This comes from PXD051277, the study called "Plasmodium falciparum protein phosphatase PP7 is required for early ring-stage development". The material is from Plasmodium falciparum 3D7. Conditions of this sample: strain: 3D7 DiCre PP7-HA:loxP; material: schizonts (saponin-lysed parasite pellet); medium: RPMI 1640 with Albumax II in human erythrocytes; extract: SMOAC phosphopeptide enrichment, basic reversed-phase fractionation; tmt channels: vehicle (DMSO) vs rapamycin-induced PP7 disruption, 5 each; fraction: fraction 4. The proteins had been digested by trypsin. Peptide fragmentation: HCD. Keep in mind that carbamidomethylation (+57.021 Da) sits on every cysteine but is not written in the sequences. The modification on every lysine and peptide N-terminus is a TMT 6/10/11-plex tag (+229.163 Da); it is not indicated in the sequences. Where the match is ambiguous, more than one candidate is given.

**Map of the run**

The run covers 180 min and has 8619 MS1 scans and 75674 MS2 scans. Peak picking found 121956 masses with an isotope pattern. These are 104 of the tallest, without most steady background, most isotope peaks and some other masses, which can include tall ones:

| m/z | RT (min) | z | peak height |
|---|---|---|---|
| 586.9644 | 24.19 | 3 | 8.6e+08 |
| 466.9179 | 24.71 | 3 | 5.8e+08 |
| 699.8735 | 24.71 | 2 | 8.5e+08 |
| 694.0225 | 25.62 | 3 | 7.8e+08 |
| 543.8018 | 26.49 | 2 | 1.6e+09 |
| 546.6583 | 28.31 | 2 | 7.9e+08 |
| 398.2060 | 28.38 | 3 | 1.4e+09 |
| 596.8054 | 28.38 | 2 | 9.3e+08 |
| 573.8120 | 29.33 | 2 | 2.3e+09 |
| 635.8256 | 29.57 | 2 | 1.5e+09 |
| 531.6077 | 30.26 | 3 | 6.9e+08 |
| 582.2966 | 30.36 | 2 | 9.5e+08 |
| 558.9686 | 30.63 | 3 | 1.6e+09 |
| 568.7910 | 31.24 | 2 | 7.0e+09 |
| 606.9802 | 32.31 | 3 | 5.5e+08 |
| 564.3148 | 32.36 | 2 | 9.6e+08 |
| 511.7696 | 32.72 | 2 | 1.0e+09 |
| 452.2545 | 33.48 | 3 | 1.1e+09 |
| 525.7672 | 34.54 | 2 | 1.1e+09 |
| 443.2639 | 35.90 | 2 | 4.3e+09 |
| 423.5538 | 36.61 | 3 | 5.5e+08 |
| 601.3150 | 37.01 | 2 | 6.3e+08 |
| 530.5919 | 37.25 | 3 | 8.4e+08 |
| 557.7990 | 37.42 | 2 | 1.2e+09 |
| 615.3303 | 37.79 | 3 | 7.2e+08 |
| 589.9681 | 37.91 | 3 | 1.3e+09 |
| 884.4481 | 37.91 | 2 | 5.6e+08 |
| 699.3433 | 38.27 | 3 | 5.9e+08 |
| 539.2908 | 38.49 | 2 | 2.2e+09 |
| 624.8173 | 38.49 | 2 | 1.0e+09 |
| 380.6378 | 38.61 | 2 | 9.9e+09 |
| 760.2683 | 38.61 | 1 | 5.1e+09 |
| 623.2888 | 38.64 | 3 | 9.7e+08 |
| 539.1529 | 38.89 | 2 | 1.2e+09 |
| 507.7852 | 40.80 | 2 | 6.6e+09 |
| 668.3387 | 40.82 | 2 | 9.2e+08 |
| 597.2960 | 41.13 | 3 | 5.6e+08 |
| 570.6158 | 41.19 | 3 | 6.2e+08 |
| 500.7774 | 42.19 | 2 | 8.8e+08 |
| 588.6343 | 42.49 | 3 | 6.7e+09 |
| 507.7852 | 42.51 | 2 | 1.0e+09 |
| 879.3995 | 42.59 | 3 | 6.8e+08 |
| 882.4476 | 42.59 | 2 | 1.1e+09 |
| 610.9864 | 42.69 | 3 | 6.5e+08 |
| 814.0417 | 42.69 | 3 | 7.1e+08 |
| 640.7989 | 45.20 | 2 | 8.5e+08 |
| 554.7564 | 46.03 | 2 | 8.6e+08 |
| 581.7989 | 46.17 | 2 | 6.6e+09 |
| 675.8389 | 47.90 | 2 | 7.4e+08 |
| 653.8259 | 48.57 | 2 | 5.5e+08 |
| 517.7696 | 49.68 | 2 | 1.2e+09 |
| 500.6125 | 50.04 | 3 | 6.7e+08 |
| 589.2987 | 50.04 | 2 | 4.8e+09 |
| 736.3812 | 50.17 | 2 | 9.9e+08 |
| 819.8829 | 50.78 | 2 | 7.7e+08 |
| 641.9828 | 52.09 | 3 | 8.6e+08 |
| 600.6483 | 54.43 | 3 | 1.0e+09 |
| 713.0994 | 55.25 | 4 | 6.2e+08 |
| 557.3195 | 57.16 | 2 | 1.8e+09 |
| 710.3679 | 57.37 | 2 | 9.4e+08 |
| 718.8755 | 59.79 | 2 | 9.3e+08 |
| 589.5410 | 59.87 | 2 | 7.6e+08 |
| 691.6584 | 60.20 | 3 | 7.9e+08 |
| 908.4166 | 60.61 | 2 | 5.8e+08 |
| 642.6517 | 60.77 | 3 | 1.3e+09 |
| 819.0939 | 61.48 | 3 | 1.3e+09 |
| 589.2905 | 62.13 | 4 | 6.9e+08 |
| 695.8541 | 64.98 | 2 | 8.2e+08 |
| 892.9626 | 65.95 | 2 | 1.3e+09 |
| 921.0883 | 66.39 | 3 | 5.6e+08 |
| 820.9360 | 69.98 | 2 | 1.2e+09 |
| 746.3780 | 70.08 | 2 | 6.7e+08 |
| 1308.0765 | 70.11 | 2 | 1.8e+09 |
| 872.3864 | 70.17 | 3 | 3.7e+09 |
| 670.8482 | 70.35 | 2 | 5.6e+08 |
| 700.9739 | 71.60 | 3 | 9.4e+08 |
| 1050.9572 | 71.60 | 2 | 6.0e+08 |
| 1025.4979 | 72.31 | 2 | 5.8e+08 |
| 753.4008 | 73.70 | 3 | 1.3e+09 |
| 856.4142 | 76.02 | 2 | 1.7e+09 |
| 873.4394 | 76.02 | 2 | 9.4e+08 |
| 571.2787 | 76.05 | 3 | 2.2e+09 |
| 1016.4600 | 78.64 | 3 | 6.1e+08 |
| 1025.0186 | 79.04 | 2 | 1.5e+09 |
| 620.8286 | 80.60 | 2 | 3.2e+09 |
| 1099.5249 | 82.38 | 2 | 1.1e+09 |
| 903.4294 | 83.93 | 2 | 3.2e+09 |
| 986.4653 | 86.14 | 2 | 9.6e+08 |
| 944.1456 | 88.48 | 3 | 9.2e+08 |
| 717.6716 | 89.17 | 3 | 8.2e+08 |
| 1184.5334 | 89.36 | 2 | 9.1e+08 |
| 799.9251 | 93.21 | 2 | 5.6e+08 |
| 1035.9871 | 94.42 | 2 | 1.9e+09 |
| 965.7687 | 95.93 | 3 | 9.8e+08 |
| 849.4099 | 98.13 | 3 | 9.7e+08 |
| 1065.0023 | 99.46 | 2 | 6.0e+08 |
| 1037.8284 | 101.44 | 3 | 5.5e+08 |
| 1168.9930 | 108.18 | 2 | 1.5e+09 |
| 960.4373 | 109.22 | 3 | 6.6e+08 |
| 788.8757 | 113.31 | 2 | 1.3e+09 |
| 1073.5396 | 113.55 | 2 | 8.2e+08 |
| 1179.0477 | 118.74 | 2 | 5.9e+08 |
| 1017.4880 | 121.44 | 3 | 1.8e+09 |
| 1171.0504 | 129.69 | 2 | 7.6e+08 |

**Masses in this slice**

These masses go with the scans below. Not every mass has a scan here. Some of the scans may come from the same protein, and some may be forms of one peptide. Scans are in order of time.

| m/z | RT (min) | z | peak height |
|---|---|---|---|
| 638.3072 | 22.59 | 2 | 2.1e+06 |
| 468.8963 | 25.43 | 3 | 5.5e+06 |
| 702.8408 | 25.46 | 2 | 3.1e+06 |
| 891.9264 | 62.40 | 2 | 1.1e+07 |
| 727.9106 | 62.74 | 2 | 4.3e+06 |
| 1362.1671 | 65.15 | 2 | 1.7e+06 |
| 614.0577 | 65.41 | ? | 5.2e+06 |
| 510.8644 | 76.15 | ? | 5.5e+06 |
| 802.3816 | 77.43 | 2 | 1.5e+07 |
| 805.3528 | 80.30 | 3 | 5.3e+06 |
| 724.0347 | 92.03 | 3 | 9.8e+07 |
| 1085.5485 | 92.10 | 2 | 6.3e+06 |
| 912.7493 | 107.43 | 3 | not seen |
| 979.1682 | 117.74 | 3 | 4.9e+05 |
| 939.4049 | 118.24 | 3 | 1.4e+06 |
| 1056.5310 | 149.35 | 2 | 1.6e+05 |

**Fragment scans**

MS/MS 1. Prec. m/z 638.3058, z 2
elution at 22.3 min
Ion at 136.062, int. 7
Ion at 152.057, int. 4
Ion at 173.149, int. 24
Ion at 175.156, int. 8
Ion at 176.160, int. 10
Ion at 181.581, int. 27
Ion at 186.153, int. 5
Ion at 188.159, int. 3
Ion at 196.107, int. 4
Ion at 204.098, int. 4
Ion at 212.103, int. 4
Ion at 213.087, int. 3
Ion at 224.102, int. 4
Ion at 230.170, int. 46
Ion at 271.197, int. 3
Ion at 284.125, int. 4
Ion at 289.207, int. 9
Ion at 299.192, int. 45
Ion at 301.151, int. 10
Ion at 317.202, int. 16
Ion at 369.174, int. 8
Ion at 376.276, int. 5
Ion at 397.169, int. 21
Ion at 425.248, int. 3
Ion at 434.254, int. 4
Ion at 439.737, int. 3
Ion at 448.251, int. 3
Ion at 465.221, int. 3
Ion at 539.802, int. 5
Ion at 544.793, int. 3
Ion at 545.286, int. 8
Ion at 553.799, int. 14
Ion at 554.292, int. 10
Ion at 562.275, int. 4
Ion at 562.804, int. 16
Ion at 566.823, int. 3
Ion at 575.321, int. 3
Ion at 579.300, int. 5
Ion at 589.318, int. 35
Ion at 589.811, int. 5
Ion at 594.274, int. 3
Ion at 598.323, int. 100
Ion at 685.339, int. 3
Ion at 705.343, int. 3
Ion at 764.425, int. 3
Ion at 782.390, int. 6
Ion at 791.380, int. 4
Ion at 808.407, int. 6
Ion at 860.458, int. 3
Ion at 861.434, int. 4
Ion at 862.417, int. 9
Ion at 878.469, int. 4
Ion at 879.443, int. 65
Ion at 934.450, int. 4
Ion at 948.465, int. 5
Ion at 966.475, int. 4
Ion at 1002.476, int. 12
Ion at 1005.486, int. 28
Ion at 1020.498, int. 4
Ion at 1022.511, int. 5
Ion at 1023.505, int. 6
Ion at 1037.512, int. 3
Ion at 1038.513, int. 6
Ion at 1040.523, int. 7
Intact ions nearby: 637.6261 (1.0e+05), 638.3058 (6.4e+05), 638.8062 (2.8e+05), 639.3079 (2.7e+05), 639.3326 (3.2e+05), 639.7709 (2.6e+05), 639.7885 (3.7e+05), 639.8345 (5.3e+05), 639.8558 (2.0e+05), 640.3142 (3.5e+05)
Labelled peaks:
204.098  y(2) +NA
301.151  y(3) +P
685.339  y(6) +RNN
782.390  y(7) +P
879.443  y(8) +P
397.169  b(1) +S[Phospho]
284.125  y(3)-NH3
862.417  y(8)-NH3
544.793  b(8)-H3PO4^2
369.174  a(1)
589.318  p-H3PO4^2
579.300  int(PPRNN)
230.170  whole tag
Candidates:
  S[Phospho]PPRNNPNA (strong, 95%)

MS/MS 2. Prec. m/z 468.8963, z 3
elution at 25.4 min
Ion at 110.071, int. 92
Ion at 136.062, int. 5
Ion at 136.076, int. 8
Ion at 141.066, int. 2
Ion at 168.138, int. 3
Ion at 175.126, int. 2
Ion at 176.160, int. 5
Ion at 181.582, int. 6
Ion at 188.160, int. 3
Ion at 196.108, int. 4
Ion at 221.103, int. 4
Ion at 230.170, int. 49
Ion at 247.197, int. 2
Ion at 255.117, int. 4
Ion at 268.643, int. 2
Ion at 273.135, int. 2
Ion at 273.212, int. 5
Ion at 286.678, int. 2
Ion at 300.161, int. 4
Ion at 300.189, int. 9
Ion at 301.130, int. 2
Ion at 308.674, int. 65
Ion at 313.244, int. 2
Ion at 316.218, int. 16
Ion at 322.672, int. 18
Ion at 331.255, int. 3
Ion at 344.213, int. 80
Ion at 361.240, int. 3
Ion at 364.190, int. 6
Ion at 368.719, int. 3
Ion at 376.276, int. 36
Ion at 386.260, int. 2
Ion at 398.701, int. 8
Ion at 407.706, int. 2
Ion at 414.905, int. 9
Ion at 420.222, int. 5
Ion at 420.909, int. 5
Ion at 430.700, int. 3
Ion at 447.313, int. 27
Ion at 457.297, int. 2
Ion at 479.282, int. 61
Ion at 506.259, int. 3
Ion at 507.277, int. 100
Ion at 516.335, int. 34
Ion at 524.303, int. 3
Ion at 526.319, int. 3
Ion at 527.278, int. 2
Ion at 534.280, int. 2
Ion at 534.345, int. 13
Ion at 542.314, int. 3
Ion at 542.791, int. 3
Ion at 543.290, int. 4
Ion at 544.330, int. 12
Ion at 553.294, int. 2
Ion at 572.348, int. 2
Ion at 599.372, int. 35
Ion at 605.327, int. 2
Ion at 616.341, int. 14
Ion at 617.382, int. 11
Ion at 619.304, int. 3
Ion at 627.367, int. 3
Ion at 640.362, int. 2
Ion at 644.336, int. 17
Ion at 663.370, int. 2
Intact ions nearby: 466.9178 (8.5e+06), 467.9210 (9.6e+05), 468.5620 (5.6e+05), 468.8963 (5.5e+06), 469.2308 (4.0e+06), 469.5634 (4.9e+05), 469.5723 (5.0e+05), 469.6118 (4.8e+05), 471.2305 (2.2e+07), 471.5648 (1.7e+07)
Labelled peaks:
376.276  y(1) +K
447.313  y(2) +A
344.213  b(1) +N
507.277  b(2) +Y
644.336  b(3) +H
322.672  b(3)^2
516.335  y(3)-H3PO4
663.370  y(4)-H3PO4
430.700  b(5)-H3PO4^2
316.218  a(1)
479.282  a(2)
616.341  a(3)
273.135  int(YH-CO)
301.130  int(YH)
110.071  imm. H
136.076  imm. Y
230.170  whole tag
Candidates:
  NYHM[Oxidation]S[Phospho]AK (very strong, 99%)

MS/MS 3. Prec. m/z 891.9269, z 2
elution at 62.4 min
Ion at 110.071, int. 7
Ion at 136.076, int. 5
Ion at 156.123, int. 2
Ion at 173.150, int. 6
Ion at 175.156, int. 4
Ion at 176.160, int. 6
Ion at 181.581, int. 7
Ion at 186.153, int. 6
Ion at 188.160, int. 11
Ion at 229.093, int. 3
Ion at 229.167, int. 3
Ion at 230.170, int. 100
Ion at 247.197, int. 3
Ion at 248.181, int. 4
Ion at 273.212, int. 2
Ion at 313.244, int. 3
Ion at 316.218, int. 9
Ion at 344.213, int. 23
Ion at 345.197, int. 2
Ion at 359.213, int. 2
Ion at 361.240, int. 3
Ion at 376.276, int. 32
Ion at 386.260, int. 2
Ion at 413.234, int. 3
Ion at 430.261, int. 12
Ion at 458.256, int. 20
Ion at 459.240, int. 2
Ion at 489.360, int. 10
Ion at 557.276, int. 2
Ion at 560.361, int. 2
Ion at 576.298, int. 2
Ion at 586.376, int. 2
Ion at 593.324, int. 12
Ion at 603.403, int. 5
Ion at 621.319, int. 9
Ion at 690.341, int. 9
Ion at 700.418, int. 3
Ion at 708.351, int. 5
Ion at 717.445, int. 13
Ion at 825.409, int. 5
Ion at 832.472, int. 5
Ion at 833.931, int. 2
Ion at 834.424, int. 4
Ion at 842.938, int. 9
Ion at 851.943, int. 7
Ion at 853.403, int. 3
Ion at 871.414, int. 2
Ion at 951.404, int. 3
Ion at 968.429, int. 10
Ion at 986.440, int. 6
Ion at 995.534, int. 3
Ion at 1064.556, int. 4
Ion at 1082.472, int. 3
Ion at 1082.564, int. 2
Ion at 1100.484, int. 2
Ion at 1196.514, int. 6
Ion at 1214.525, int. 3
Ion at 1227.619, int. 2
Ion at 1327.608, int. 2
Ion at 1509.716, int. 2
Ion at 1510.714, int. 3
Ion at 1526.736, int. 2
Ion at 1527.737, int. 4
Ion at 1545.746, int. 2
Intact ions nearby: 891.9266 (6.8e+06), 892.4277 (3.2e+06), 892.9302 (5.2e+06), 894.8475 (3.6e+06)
Labelled peaks:
376.276  y(1) +K
489.360  y(2) +L
603.403  y(3) +N
717.445  y(4) +N
832.472  y(5) +D
995.534  y(6) +Y
344.213  b(1) +N
458.256  b(2) +N
621.319  b(3) +Y
586.376  y(3)-NH3
700.418  y(4)-NH3
1064.556  y(7)-H3PO4
1227.619  y(8)-H3PO4
690.341  b(4)-H3PO4
853.403  b(5)-H3PO4
968.429  b(6)-H3PO4
1082.472  b(7)-H3PO4
1196.514  b(8)-H3PO4
316.218  a(1)
430.261  a(2)
593.324  a(3)
842.938  p-H3PO4^2
229.093  int(NN)
136.076  imm. Y
230.170  whole tag
Candidates:
  NNYS[Phospho]YDNNLK (very strong, 99%)

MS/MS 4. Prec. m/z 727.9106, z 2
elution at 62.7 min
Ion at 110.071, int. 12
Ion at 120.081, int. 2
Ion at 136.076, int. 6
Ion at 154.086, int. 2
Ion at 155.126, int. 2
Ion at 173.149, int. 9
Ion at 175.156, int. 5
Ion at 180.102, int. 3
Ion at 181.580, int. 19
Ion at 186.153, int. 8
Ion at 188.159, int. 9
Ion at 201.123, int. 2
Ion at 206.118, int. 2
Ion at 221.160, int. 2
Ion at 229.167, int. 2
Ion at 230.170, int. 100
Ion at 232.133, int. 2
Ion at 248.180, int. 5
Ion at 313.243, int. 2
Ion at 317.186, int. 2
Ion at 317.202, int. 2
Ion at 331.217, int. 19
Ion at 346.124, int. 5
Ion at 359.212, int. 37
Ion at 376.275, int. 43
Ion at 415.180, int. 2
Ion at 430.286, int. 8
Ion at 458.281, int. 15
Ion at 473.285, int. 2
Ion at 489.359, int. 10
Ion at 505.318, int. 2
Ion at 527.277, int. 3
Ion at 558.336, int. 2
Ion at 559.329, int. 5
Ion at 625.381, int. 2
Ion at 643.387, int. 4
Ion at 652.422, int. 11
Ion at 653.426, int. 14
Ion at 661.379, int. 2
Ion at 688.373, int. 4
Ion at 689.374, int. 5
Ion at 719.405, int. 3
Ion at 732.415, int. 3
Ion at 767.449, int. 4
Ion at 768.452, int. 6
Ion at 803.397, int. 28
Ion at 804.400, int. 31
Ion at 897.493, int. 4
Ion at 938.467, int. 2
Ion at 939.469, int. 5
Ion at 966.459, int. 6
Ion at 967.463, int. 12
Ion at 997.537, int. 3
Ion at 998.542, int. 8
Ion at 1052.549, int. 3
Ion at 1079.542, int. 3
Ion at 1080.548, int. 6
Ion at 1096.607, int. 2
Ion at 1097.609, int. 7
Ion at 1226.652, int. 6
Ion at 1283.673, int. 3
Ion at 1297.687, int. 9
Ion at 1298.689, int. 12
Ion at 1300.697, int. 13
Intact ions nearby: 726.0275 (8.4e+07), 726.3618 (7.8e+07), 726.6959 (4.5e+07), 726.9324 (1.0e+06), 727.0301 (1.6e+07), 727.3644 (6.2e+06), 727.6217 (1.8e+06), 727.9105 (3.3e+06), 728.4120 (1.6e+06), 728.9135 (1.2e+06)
Labelled peaks:
376.275  y(1) +K
489.359  y(2) +I
652.422  y(3) +Y
767.449  y(4) +D
997.537  y(6) +TE
1096.607  y(7) +V
359.212  b(1) +E
458.281  b(2) +V
559.329  b(3) +T
688.373  b(4) +E
803.397  b(5) +D
966.459  b(6) +Y
1079.542  b(7) +I
331.217  a(1)
430.286  a(2)
938.467  a(6)
346.124  int(TED)
136.076  imm. Y
230.170  whole tag
Candidates:
  EVTEDYIK (very strong, 99%)

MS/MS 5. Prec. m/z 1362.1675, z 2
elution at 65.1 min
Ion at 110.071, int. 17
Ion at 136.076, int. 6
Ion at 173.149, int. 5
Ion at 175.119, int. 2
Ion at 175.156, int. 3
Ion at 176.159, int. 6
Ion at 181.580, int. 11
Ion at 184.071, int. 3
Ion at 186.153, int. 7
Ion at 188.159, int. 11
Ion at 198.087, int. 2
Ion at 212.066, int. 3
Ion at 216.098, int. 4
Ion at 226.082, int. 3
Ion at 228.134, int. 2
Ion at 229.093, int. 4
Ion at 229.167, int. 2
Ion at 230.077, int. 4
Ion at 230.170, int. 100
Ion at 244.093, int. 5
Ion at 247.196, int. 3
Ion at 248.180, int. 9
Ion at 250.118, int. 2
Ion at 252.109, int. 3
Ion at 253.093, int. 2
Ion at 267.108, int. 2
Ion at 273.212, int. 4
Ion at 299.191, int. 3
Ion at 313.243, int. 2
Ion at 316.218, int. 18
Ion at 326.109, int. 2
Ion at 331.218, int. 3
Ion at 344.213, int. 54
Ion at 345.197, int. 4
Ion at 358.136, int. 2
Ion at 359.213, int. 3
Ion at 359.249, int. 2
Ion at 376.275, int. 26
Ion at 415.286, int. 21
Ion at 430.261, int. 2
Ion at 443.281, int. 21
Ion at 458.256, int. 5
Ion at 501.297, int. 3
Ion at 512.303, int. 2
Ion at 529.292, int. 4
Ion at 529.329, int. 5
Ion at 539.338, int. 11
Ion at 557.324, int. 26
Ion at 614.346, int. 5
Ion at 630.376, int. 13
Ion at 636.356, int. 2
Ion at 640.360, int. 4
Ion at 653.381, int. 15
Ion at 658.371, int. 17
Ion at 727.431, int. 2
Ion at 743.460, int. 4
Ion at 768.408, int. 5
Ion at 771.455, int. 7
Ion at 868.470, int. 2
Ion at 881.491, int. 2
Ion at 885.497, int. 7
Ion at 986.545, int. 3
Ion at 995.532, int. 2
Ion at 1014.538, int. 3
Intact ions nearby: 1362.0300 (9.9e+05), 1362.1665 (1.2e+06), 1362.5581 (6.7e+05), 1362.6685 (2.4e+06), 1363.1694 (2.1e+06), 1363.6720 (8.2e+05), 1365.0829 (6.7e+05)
Labelled peaks:
376.275  y(1) +K
539.338  y(2) +Y
653.381  y(3) +N
768.408  y(4) +D
881.491  y(5) +I
995.532  y(6) +N
344.213  b(1) +N
443.281  b(2) +V
557.324  b(3) +N
658.371  b(4) +T
771.455  b(5) +L
885.497  b(6) +N
1014.538  b(7) +E
359.249  y(1)-NH3
636.356  y(3)-NH3
640.360  b(4)-H2O
868.470  b(6)-NH3
316.218  a(1)
415.286  a(2)
529.329  a(3)
630.376  a(4)
743.460  a(5)
986.545  a(7)
198.087  int(NT-H2O)
216.098  int(NT)
226.082  int(NE-H2O)
228.134  int(LN)
229.093  int(NN)
230.077  int(DN)
244.093  int(NE)
358.136  int(ENN)
136.076  imm. Y
230.170  whole tag
Candidates:
  NVNTLNEENNNNENIDNYK (very strong, 99%)

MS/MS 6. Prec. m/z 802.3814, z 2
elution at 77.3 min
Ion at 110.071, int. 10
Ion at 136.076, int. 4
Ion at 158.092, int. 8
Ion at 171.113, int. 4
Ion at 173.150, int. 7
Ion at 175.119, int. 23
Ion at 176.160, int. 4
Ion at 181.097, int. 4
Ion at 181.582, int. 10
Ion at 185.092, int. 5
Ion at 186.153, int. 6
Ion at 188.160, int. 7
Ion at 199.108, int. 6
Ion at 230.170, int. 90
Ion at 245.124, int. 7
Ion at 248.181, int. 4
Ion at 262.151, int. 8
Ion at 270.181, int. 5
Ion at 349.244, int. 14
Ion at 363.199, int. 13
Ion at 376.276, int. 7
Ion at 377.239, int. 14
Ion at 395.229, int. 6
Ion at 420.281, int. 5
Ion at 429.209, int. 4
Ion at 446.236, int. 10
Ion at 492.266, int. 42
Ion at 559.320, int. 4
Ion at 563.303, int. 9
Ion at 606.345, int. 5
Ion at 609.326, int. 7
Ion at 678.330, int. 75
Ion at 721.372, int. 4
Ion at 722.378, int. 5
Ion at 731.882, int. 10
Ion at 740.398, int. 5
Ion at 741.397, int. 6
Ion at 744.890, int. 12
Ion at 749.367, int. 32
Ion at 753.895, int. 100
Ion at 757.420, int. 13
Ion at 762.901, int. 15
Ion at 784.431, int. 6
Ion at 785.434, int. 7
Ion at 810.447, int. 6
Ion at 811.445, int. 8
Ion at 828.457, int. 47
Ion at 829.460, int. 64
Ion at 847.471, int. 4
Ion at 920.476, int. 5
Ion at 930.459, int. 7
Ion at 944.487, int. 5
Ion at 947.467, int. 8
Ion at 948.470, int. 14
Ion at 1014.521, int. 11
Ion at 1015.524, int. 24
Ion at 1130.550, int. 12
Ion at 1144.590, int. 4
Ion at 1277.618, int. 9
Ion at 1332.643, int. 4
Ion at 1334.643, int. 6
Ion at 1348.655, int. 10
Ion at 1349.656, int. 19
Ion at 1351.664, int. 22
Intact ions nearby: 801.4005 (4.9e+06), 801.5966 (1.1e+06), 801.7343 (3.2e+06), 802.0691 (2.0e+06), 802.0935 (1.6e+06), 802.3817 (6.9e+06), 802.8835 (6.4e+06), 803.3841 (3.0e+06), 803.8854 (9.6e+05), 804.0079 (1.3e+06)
Labelled peaks:
175.119  y(1) +R
262.151  y(2) +S
363.199  y(3) +T
377.239  b(1) +F
492.266  b(2) +D
563.303  b(3) +A
678.330  b(4) +D
749.367  b(5) +A
947.467  b(7) +PT
158.092  y(1)-NH3
245.124  y(2)-NH3
446.236  y(4)-H3PO4
559.320  y(5)-H3PO4
757.420  y(7)-H3PO4
828.457  y(8)-H3PO4
1014.521  y(10)-H3PO4
349.244  a(1)
721.372  a(5)
230.170  whole tag
Candidates:
  FDADAPTIT[Phospho]TSR (strong, 95%)

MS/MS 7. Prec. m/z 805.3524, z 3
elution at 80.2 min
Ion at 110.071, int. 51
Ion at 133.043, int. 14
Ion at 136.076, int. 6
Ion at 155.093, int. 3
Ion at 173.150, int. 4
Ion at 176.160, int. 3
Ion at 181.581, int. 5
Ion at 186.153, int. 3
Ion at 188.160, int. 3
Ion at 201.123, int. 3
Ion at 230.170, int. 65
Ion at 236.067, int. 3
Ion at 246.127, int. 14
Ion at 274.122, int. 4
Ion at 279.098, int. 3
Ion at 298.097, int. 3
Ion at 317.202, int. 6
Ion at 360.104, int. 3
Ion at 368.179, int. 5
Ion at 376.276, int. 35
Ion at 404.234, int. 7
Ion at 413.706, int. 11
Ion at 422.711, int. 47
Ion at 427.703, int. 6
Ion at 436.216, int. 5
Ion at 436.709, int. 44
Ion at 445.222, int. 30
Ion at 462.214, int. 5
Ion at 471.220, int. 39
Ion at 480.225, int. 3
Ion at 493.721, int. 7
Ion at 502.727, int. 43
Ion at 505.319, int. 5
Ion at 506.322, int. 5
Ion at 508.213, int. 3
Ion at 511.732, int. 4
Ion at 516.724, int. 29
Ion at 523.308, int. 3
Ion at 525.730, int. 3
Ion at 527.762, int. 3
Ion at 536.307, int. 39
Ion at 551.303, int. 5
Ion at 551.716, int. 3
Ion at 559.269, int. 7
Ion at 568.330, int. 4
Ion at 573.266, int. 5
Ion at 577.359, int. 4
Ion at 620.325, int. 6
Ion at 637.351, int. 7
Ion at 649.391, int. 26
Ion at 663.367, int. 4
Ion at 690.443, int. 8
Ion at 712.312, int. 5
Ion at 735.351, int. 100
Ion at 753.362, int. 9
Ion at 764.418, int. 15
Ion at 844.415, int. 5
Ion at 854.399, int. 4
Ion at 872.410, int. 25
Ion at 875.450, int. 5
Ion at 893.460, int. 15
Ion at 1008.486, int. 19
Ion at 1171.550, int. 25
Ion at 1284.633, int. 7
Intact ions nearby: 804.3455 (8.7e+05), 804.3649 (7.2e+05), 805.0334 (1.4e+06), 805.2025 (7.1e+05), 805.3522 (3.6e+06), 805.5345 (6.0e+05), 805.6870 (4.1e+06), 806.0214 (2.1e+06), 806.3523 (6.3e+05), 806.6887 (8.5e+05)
Labelled peaks:
376.276  y(1) +K
536.307  y(2) +C
649.391  y(3) +I
764.418  y(4) +D
893.460  y(5) +E
1008.486  y(6) +D
1171.550  y(7) +Y
1284.633  y(8) +I
317.202  b(1) +S
404.234  b(2) +S
551.303  b(3) +F
875.450  y(5)-H2O
620.325  b(4)-H3PO4
735.351  b(5)-H3PO4
872.410  b(6)-H3PO4
436.709  b(6)-H3PO4^2
516.724  b(7)-H3PO4^2
573.266  b(8)-H3PO4^2
712.312  b(10)-H3PO4^2
523.308  a(3)
246.127  int(CI-CO)
274.122  int(CI)
279.098  int(YD)
298.097  int(HC)
360.104  int(DED)
110.071  imm. H
133.043  imm. C(cam)
136.076  imm. Y
230.170  whole tag
Candidates:
  SSFS[Phospho]DHCIYDEDICK (very strong, 99%)

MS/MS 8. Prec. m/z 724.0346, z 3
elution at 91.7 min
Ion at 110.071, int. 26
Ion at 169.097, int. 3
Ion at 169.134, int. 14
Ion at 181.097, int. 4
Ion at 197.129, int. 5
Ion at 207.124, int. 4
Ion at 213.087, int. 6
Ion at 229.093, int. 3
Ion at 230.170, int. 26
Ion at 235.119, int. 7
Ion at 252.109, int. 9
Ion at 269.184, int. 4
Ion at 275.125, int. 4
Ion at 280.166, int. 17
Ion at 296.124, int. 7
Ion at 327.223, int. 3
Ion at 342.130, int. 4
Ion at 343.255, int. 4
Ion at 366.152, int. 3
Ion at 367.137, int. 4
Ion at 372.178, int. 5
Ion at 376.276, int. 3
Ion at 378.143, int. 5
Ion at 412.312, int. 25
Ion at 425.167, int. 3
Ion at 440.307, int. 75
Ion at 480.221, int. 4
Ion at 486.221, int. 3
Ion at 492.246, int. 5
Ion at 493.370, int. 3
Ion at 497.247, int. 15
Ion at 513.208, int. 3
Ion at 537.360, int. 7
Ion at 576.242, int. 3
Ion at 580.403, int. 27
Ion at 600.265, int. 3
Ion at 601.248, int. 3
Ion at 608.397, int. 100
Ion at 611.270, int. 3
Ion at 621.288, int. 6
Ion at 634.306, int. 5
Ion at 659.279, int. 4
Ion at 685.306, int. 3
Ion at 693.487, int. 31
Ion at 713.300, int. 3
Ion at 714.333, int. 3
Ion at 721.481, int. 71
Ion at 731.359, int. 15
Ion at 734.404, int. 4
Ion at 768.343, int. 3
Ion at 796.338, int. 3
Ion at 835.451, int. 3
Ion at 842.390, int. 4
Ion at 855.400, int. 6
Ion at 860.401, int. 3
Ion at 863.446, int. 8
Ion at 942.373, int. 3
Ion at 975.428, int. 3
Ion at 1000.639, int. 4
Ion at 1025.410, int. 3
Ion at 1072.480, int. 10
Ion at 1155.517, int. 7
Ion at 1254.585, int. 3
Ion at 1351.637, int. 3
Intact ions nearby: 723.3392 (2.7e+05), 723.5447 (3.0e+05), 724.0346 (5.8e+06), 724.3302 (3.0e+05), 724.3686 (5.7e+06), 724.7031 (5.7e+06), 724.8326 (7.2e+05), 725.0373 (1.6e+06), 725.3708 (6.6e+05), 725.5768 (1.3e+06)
Labelled peaks:
497.247  y(4)
634.306  y(5) +H
731.359  y(6) +P
860.401  y(7) +E
975.428  y(8) +D
1072.480  y(9) +P
327.223  b(1) +P
440.307  b(2) +I
537.360  b(3) +P
608.397  b(4) +A
721.481  b(5) +L
480.221  y(4)-NH3
714.333  y(6)-NH3
842.390  y(7)-H2O
1155.517  y(10)-H3PO4
1254.585  y(11)-H3PO4
1351.637  y(12)-H3PO4
1000.639  b(8)-H3PO4
412.312  a(2)
580.403  a(4)
693.487  a(5)
169.097  int(PA)
169.134  int(PV-CO)
197.129  int(PV)
207.124  int(PH-CO)
213.087  int(PD)
229.093  int(NN)
235.119  int(PH)
252.109  int(HN)
275.125  int(HH)
342.130  int(PDE)
366.152  int(HNN)
372.178  int(PHH)
378.143  int(PVT[Phospho])
486.221  int(PHHN)
576.242  int(PDEPH)
600.265  int(PHHNN)
713.300  int(PDEPHH)
110.071  imm. H
230.170  whole tag
Candidates:
  PIPALPVT[Phospho]PDEPHHNNI (very strong, 99%)

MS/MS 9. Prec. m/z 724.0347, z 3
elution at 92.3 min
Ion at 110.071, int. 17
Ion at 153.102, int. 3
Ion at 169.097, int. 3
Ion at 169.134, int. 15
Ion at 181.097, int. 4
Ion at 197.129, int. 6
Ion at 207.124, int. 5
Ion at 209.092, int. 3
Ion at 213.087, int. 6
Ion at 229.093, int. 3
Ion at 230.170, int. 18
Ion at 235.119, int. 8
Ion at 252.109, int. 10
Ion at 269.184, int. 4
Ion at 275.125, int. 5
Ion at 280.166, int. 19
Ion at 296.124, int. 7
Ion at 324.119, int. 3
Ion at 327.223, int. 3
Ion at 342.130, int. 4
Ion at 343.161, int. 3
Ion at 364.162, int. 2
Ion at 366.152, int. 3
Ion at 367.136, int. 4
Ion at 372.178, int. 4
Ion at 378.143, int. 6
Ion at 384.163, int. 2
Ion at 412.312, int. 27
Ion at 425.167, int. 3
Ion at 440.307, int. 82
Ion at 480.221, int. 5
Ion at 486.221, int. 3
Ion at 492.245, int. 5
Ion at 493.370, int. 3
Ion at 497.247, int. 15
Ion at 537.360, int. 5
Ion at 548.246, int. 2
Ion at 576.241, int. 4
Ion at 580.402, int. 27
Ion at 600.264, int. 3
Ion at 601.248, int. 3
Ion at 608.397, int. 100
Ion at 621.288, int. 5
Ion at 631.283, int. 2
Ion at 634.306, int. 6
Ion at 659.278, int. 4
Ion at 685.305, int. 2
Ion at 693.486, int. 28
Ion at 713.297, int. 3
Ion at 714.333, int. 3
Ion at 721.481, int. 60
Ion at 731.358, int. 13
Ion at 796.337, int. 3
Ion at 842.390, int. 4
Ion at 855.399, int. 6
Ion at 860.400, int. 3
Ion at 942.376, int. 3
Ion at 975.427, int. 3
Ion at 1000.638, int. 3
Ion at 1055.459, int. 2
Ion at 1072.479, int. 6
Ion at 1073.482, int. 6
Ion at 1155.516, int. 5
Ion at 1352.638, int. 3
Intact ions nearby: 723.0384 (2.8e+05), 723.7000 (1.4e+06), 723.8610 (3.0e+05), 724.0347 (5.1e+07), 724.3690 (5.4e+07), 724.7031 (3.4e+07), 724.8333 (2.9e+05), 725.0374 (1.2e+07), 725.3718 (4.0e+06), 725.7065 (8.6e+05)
The same precursor as scan 8. The peaks in common include scan 8's b(4), b(5), y(4), y(5), y(6), y(7), y(8) and y(9).
Labelled peaks:
497.247  y(4)
634.306  y(5) +H
731.358  y(6) +P
860.400  y(7) +E
975.427  y(8) +D
1072.479  y(9) +P
327.223  b(1) +P
440.307  b(2) +I
537.360  b(3) +P
608.397  b(4) +A
721.481  b(5) +L
343.161  y(3)-NH3
480.221  y(4)-NH3
714.333  y(6)-NH3
842.390  y(7)-H2O
1055.459  y(9)-NH3
1155.516  y(10)-H3PO4
1000.638  b(8)-H3PO4
412.312  a(2)
580.402  a(4)
693.486  a(5)
169.097  int(PA)
169.134  int(PV-CO)
197.129  int(PV)
207.124  int(PH-CO)
213.087  int(PD)
229.093  int(NN)
235.119  int(PH)
252.109  int(HN)
275.125  int(HH)
324.119  int(PDE-H2O)
342.130  int(PDE)
364.162  int(EPH)
366.152  int(HNN)
372.178  int(PHH)
378.143  int(PVT[Phospho])
486.221  int(PHHN)
576.241  int(PDEPH)
600.264  int(PHHNN)
713.297  int(PDEPHH)
110.071  imm. H
230.170  whole tag
1073.482  y(9) iso1
Candidates:
  PIPALPVT[Phospho]PDEPHHNNI (very strong, 99%)

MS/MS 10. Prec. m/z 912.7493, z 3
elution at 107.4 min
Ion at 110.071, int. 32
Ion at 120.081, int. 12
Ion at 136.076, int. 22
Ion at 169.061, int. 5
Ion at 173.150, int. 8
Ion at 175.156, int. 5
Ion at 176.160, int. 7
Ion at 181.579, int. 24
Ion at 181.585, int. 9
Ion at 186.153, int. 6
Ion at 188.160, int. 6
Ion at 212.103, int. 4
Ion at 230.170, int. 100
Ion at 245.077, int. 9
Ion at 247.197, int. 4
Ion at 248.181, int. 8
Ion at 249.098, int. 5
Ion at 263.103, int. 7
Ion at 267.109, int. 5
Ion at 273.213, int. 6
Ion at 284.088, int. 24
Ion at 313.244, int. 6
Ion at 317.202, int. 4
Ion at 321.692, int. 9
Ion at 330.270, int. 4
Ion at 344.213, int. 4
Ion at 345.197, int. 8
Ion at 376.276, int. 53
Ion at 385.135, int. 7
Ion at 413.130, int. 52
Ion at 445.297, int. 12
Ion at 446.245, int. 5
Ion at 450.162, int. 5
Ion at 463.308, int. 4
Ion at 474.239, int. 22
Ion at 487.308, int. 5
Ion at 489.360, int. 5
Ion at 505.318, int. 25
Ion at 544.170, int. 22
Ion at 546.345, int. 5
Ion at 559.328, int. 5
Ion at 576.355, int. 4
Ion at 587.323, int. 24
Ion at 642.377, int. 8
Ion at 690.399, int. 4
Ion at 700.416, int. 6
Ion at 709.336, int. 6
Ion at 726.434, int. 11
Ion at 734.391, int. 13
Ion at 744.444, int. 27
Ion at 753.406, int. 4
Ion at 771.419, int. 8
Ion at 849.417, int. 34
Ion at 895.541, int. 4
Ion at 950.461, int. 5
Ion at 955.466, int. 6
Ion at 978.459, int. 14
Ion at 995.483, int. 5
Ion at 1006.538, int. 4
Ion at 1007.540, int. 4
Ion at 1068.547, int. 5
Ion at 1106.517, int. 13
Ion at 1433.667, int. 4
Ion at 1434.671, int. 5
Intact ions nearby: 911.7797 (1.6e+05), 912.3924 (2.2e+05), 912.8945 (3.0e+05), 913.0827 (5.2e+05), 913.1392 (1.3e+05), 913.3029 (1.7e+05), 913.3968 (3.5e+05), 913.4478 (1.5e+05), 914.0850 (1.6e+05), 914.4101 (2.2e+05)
Labelled peaks:
376.276  y(1) +K
505.318  y(2) +E
642.377  y(3) +H
321.692  y(3)^2
771.419  y(4) +E
345.197  b(1) +D
474.239  b(2) +E
587.323  b(3) +I
734.391  b(4) +F
849.417  b(5) +D
978.459  b(6) +E
1106.517  b(7) +Q
487.308  y(2)-H2O
753.406  y(4)-H2O
955.466  y(6)-H3PO4
1068.547  y(7)-H3PO4
1433.667  y(10)-H3PO4
317.202  a(1)
446.245  a(2)
559.328  a(3)
950.461  a(6)
245.077  int(DE)
249.098  int(EH-H2O)
263.103  int(FD)
267.109  int(EH)
110.071  imm. H
120.081  imm. F
136.076  imm. Y
230.170  whole tag
1434.671  y(10)-H3PO4 iso1
Candidates:
  DEIFDEQVSDYLS[Phospho]DEHEK (strong, 95%)

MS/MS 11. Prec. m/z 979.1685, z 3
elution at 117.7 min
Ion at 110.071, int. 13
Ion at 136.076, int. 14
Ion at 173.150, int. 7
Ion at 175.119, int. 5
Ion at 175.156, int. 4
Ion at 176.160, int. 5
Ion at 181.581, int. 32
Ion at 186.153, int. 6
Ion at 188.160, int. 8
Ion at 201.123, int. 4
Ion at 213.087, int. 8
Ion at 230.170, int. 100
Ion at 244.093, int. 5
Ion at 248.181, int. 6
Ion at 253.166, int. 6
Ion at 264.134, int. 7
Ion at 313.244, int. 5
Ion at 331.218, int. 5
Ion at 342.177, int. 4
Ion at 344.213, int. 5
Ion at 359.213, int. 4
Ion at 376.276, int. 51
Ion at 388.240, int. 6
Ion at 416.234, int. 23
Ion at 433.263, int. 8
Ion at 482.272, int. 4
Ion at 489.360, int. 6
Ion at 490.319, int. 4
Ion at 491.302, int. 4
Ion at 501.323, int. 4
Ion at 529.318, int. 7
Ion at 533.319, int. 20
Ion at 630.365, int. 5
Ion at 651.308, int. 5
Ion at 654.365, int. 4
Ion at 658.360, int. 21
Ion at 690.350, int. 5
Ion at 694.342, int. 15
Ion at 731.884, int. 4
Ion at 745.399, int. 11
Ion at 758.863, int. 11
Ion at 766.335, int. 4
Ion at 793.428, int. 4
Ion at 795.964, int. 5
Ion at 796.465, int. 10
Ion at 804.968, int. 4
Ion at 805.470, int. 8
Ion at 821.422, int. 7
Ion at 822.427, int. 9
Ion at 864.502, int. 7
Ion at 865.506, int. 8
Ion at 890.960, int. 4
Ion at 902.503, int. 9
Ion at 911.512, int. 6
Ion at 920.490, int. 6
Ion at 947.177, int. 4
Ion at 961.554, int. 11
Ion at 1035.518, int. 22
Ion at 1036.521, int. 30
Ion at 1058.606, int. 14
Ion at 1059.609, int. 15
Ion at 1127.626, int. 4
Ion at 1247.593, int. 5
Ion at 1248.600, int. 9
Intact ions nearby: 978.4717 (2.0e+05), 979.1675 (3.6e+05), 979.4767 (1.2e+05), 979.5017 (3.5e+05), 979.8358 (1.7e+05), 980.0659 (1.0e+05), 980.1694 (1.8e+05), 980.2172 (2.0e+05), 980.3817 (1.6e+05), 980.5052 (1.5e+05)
Labelled peaks:
376.276  y(1) +K
491.302  y(2) +D
654.365  y(3) +Y
864.502  y(5) +PI
961.554  y(6) +P
1058.606  y(7) +P
416.234  b(2) +GE
529.318  b(3) +L
658.360  b(4) +E
821.422  b(5) +Y
920.490  b(6) +V
1035.518  b(7) +D
1247.593  b(9) +PD
1127.626  y(8)-H3PO4
795.964  y(12)-H3PO4^2
388.240  a(2)
501.323  a(3)
630.365  a(4)
793.428  a(5)
482.272  int(PDIR)
136.076  imm. Y
230.170  whole tag
796.465  y(12)-H3PO4^2 iso1
1059.609  y(7) iso1
Candidates:
  GELEYVDPDIRPPS[Phospho]PPPIYDK (very strong, 99%)

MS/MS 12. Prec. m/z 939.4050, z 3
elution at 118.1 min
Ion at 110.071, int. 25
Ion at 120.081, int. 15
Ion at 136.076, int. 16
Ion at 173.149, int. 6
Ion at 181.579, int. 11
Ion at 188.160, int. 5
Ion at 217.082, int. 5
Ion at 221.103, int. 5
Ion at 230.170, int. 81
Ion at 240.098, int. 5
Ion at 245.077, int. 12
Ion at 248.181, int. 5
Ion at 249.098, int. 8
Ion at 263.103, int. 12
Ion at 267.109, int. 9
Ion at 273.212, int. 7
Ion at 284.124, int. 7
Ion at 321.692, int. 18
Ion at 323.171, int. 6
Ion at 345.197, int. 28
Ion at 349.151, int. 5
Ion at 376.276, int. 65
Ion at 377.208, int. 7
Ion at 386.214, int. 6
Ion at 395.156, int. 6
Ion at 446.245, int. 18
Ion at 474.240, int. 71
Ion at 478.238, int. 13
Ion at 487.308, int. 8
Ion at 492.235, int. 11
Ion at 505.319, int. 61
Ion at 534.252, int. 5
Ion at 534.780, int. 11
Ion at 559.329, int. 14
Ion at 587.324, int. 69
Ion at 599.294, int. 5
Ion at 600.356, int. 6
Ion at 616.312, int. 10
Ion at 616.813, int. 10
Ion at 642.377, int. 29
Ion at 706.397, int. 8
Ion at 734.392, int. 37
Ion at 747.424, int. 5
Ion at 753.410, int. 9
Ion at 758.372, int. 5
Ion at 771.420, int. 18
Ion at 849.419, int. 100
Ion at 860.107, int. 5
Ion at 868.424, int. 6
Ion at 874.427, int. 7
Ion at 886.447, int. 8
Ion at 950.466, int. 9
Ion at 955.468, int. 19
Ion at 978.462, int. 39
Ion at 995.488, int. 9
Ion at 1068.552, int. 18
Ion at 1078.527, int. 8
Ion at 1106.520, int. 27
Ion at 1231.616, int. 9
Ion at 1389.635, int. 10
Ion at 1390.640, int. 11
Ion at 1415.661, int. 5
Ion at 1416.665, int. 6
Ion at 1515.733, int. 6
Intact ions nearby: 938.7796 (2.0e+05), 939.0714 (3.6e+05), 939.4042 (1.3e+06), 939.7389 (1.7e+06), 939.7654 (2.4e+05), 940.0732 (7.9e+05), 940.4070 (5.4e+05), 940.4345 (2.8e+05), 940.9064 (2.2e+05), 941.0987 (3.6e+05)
Relative to scan 10, the neutral mass is about 79.97 Da heavier. Shared peaks include scan 10's b(5), b(6), b(7), y(1), y(2), y(3), y(3)^2 and y(4).
Labelled peaks:
376.276  y(1) +K
505.319  y(2) +E
642.377  y(3) +H
321.692  y(3)^2
771.420  y(4) +E
386.214  y(4)^2
886.447  y(5) +D
345.197  b(1) +D
474.240  b(2) +E
587.324  b(3) +I
734.392  b(4) +F
849.419  b(5) +D
978.462  b(6) +E
1106.520  b(7) +Q
487.308  y(2)-H2O
753.410  y(4)-H2O
377.208  y(4)-H2O^2
955.468  y(6)-H3PO4
478.238  y(6)-H3PO4^2
1068.552  y(7)-H3PO4
534.780  y(7)-H3PO4^2
1231.616  y(8)-H3PO4
616.312  y(8)-H3PO4^2
1389.635  b(10)-H3PO4
446.245  a(2)
559.329  a(3)
706.397  a(4)
950.466  a(6)
1078.527  a(7)
217.082  int(DE-CO)
245.077  int(DE)
249.098  int(EH-H2O)
263.103  int(FD)
267.109  int(EH)
110.071  imm. H
120.081  imm. F
136.076  imm. Y
230.170  whole tag
616.813  y(8)-H3PO4^2 iso1
1390.640  b(10)-H3PO4 iso1
Candidates:
  DEIFDEQVS[Phospho]DYLS[Phospho]DEHEK (very strong, 99%)

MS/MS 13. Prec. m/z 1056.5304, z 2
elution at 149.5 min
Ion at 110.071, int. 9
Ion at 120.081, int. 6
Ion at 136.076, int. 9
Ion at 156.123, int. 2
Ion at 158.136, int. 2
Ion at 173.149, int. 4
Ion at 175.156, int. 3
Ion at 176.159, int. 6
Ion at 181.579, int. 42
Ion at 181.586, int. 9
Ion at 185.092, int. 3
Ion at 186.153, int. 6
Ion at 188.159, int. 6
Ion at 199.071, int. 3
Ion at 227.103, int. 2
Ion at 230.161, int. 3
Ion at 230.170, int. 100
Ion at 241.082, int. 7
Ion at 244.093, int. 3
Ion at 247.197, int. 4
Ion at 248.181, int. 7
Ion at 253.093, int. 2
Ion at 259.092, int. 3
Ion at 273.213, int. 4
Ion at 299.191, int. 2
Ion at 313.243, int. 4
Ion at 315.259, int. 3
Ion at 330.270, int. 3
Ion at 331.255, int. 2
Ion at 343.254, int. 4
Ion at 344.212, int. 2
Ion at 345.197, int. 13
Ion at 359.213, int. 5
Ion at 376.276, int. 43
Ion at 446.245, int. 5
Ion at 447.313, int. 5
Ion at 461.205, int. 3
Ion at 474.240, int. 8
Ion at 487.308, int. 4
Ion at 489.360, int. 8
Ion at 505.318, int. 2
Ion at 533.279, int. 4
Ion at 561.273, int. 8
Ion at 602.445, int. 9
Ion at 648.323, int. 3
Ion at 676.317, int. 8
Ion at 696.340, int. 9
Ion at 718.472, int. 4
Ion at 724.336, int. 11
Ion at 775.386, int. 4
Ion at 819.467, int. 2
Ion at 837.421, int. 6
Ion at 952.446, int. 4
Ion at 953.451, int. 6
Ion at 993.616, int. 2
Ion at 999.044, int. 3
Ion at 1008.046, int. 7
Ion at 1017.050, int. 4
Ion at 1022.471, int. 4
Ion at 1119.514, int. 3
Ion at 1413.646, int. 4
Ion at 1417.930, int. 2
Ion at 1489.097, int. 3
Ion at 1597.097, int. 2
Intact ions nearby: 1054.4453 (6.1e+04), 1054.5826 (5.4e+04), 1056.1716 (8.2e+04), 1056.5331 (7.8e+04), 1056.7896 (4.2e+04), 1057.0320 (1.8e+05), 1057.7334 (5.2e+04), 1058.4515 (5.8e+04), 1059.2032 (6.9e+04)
Labelled peaks:
376.276  y(1) +K
489.360  y(2) +I
602.445  y(3) +L
993.616  y(6) +YID
345.197  b(1) +D
474.240  b(2) +E
561.273  b(3) +S
724.336  b(4) +Y
837.421  b(5) +I
952.446  b(6) +D
446.245  a(2)
533.279  a(3)
696.340  a(4)
136.076  imm. Y
230.170  whole tag
Candidates:
  DESYIDS[Phospho]YIDLIK (very strong, 98%)

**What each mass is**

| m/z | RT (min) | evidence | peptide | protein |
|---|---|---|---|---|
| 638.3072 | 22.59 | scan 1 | S[Phospho]PPRNNPNA | mRNA methyltransferase, putative (Q8I567) |
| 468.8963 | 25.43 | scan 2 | NYHM[Oxidation]S[Phospho]AK | GPI ethanolamine phosphate transferase 3, putative (Q8I5R4) |
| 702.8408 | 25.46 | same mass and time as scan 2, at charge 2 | NYHM[Oxidation]S[Phospho]AK | GPI ethanolamine phosphate transferase 3, putative (Q8I5R4) |
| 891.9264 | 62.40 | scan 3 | NNYS[Phospho]YDNNLK | mRNA methyltransferase, putative (Q8I567) |
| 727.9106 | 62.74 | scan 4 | EVTEDYIK | Gamete antigen 27/25 (Q8IEU2) |
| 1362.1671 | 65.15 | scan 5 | NVNTLNEENNNNENIDNYK | GPI ethanolamine phosphate transferase 3, putative (Q8I5R4) |
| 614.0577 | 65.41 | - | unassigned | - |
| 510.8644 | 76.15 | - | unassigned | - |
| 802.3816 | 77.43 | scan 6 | FDADAPTIT[Phospho]TSR | GPI ethanolamine phosphate transferase 3, putative (Q8I5R4) |
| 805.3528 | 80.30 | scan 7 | SSFS[Phospho]DHCIYDEDICK | Uncharacterized protein (A0A143ZXM1) |
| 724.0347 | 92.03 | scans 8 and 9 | PIPALPVT[Phospho]PDEPHHNNI | Gamete antigen 27/25 (Q8IEU2) |
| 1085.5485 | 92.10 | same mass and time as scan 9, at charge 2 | PIPALPVT[Phospho]PDEPHHNNI | Gamete antigen 27/25 (Q8IEU2) |
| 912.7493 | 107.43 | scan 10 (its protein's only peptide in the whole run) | DEIFDEQVSDYLS[Phospho]DEHEK | coproporphyrinogen oxidase (Q8IHU1) (rests on one peptide) |
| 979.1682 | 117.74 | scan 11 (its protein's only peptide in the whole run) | GELEYVDPDIRPPS[Phospho]PPPIYDK | Branchpoint-bridging protein (C6KT72) (rests on one peptide) |
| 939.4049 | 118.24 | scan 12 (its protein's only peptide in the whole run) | DEIFDEQVS[Phospho]DYLS[Phospho]DEHEK | coproporphyrinogen oxidase (Q8IHU1) (rests on one peptide) |
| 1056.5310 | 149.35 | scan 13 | DESYIDS[Phospho]YIDLIK | Uncharacterized protein (A0A143ZXM1) |

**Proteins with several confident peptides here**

- Scans 1 and 3: 2 peptides of mRNA methyltransferase, putative (PF3D7_1235500, Q8I567). These scans cover residues 137-146 and 638-646 of its 646 residues.
- Scans 2, 5 and 6: 3 peptides of GPI ethanolamine phosphate transferase 3, putative (PF3D7_1214100, Q8I5R4). These scans cover residues 168-179, 481-499 and 799-805 of its 1373 residues.
- Scans 4, 8 and 9: 2 peptides of Gamete antigen 27/25 (PF3D7_1302100, Q8IEU2). These scans cover residues 113-120 and 201-217 of its 217 residues.
- Scans 7 and 13: 2 peptides of Uncharacterized protein (PF3D7_0806100, A0A143ZXM1). These scans cover residues 132-146 and 468-480 of its 675 residues.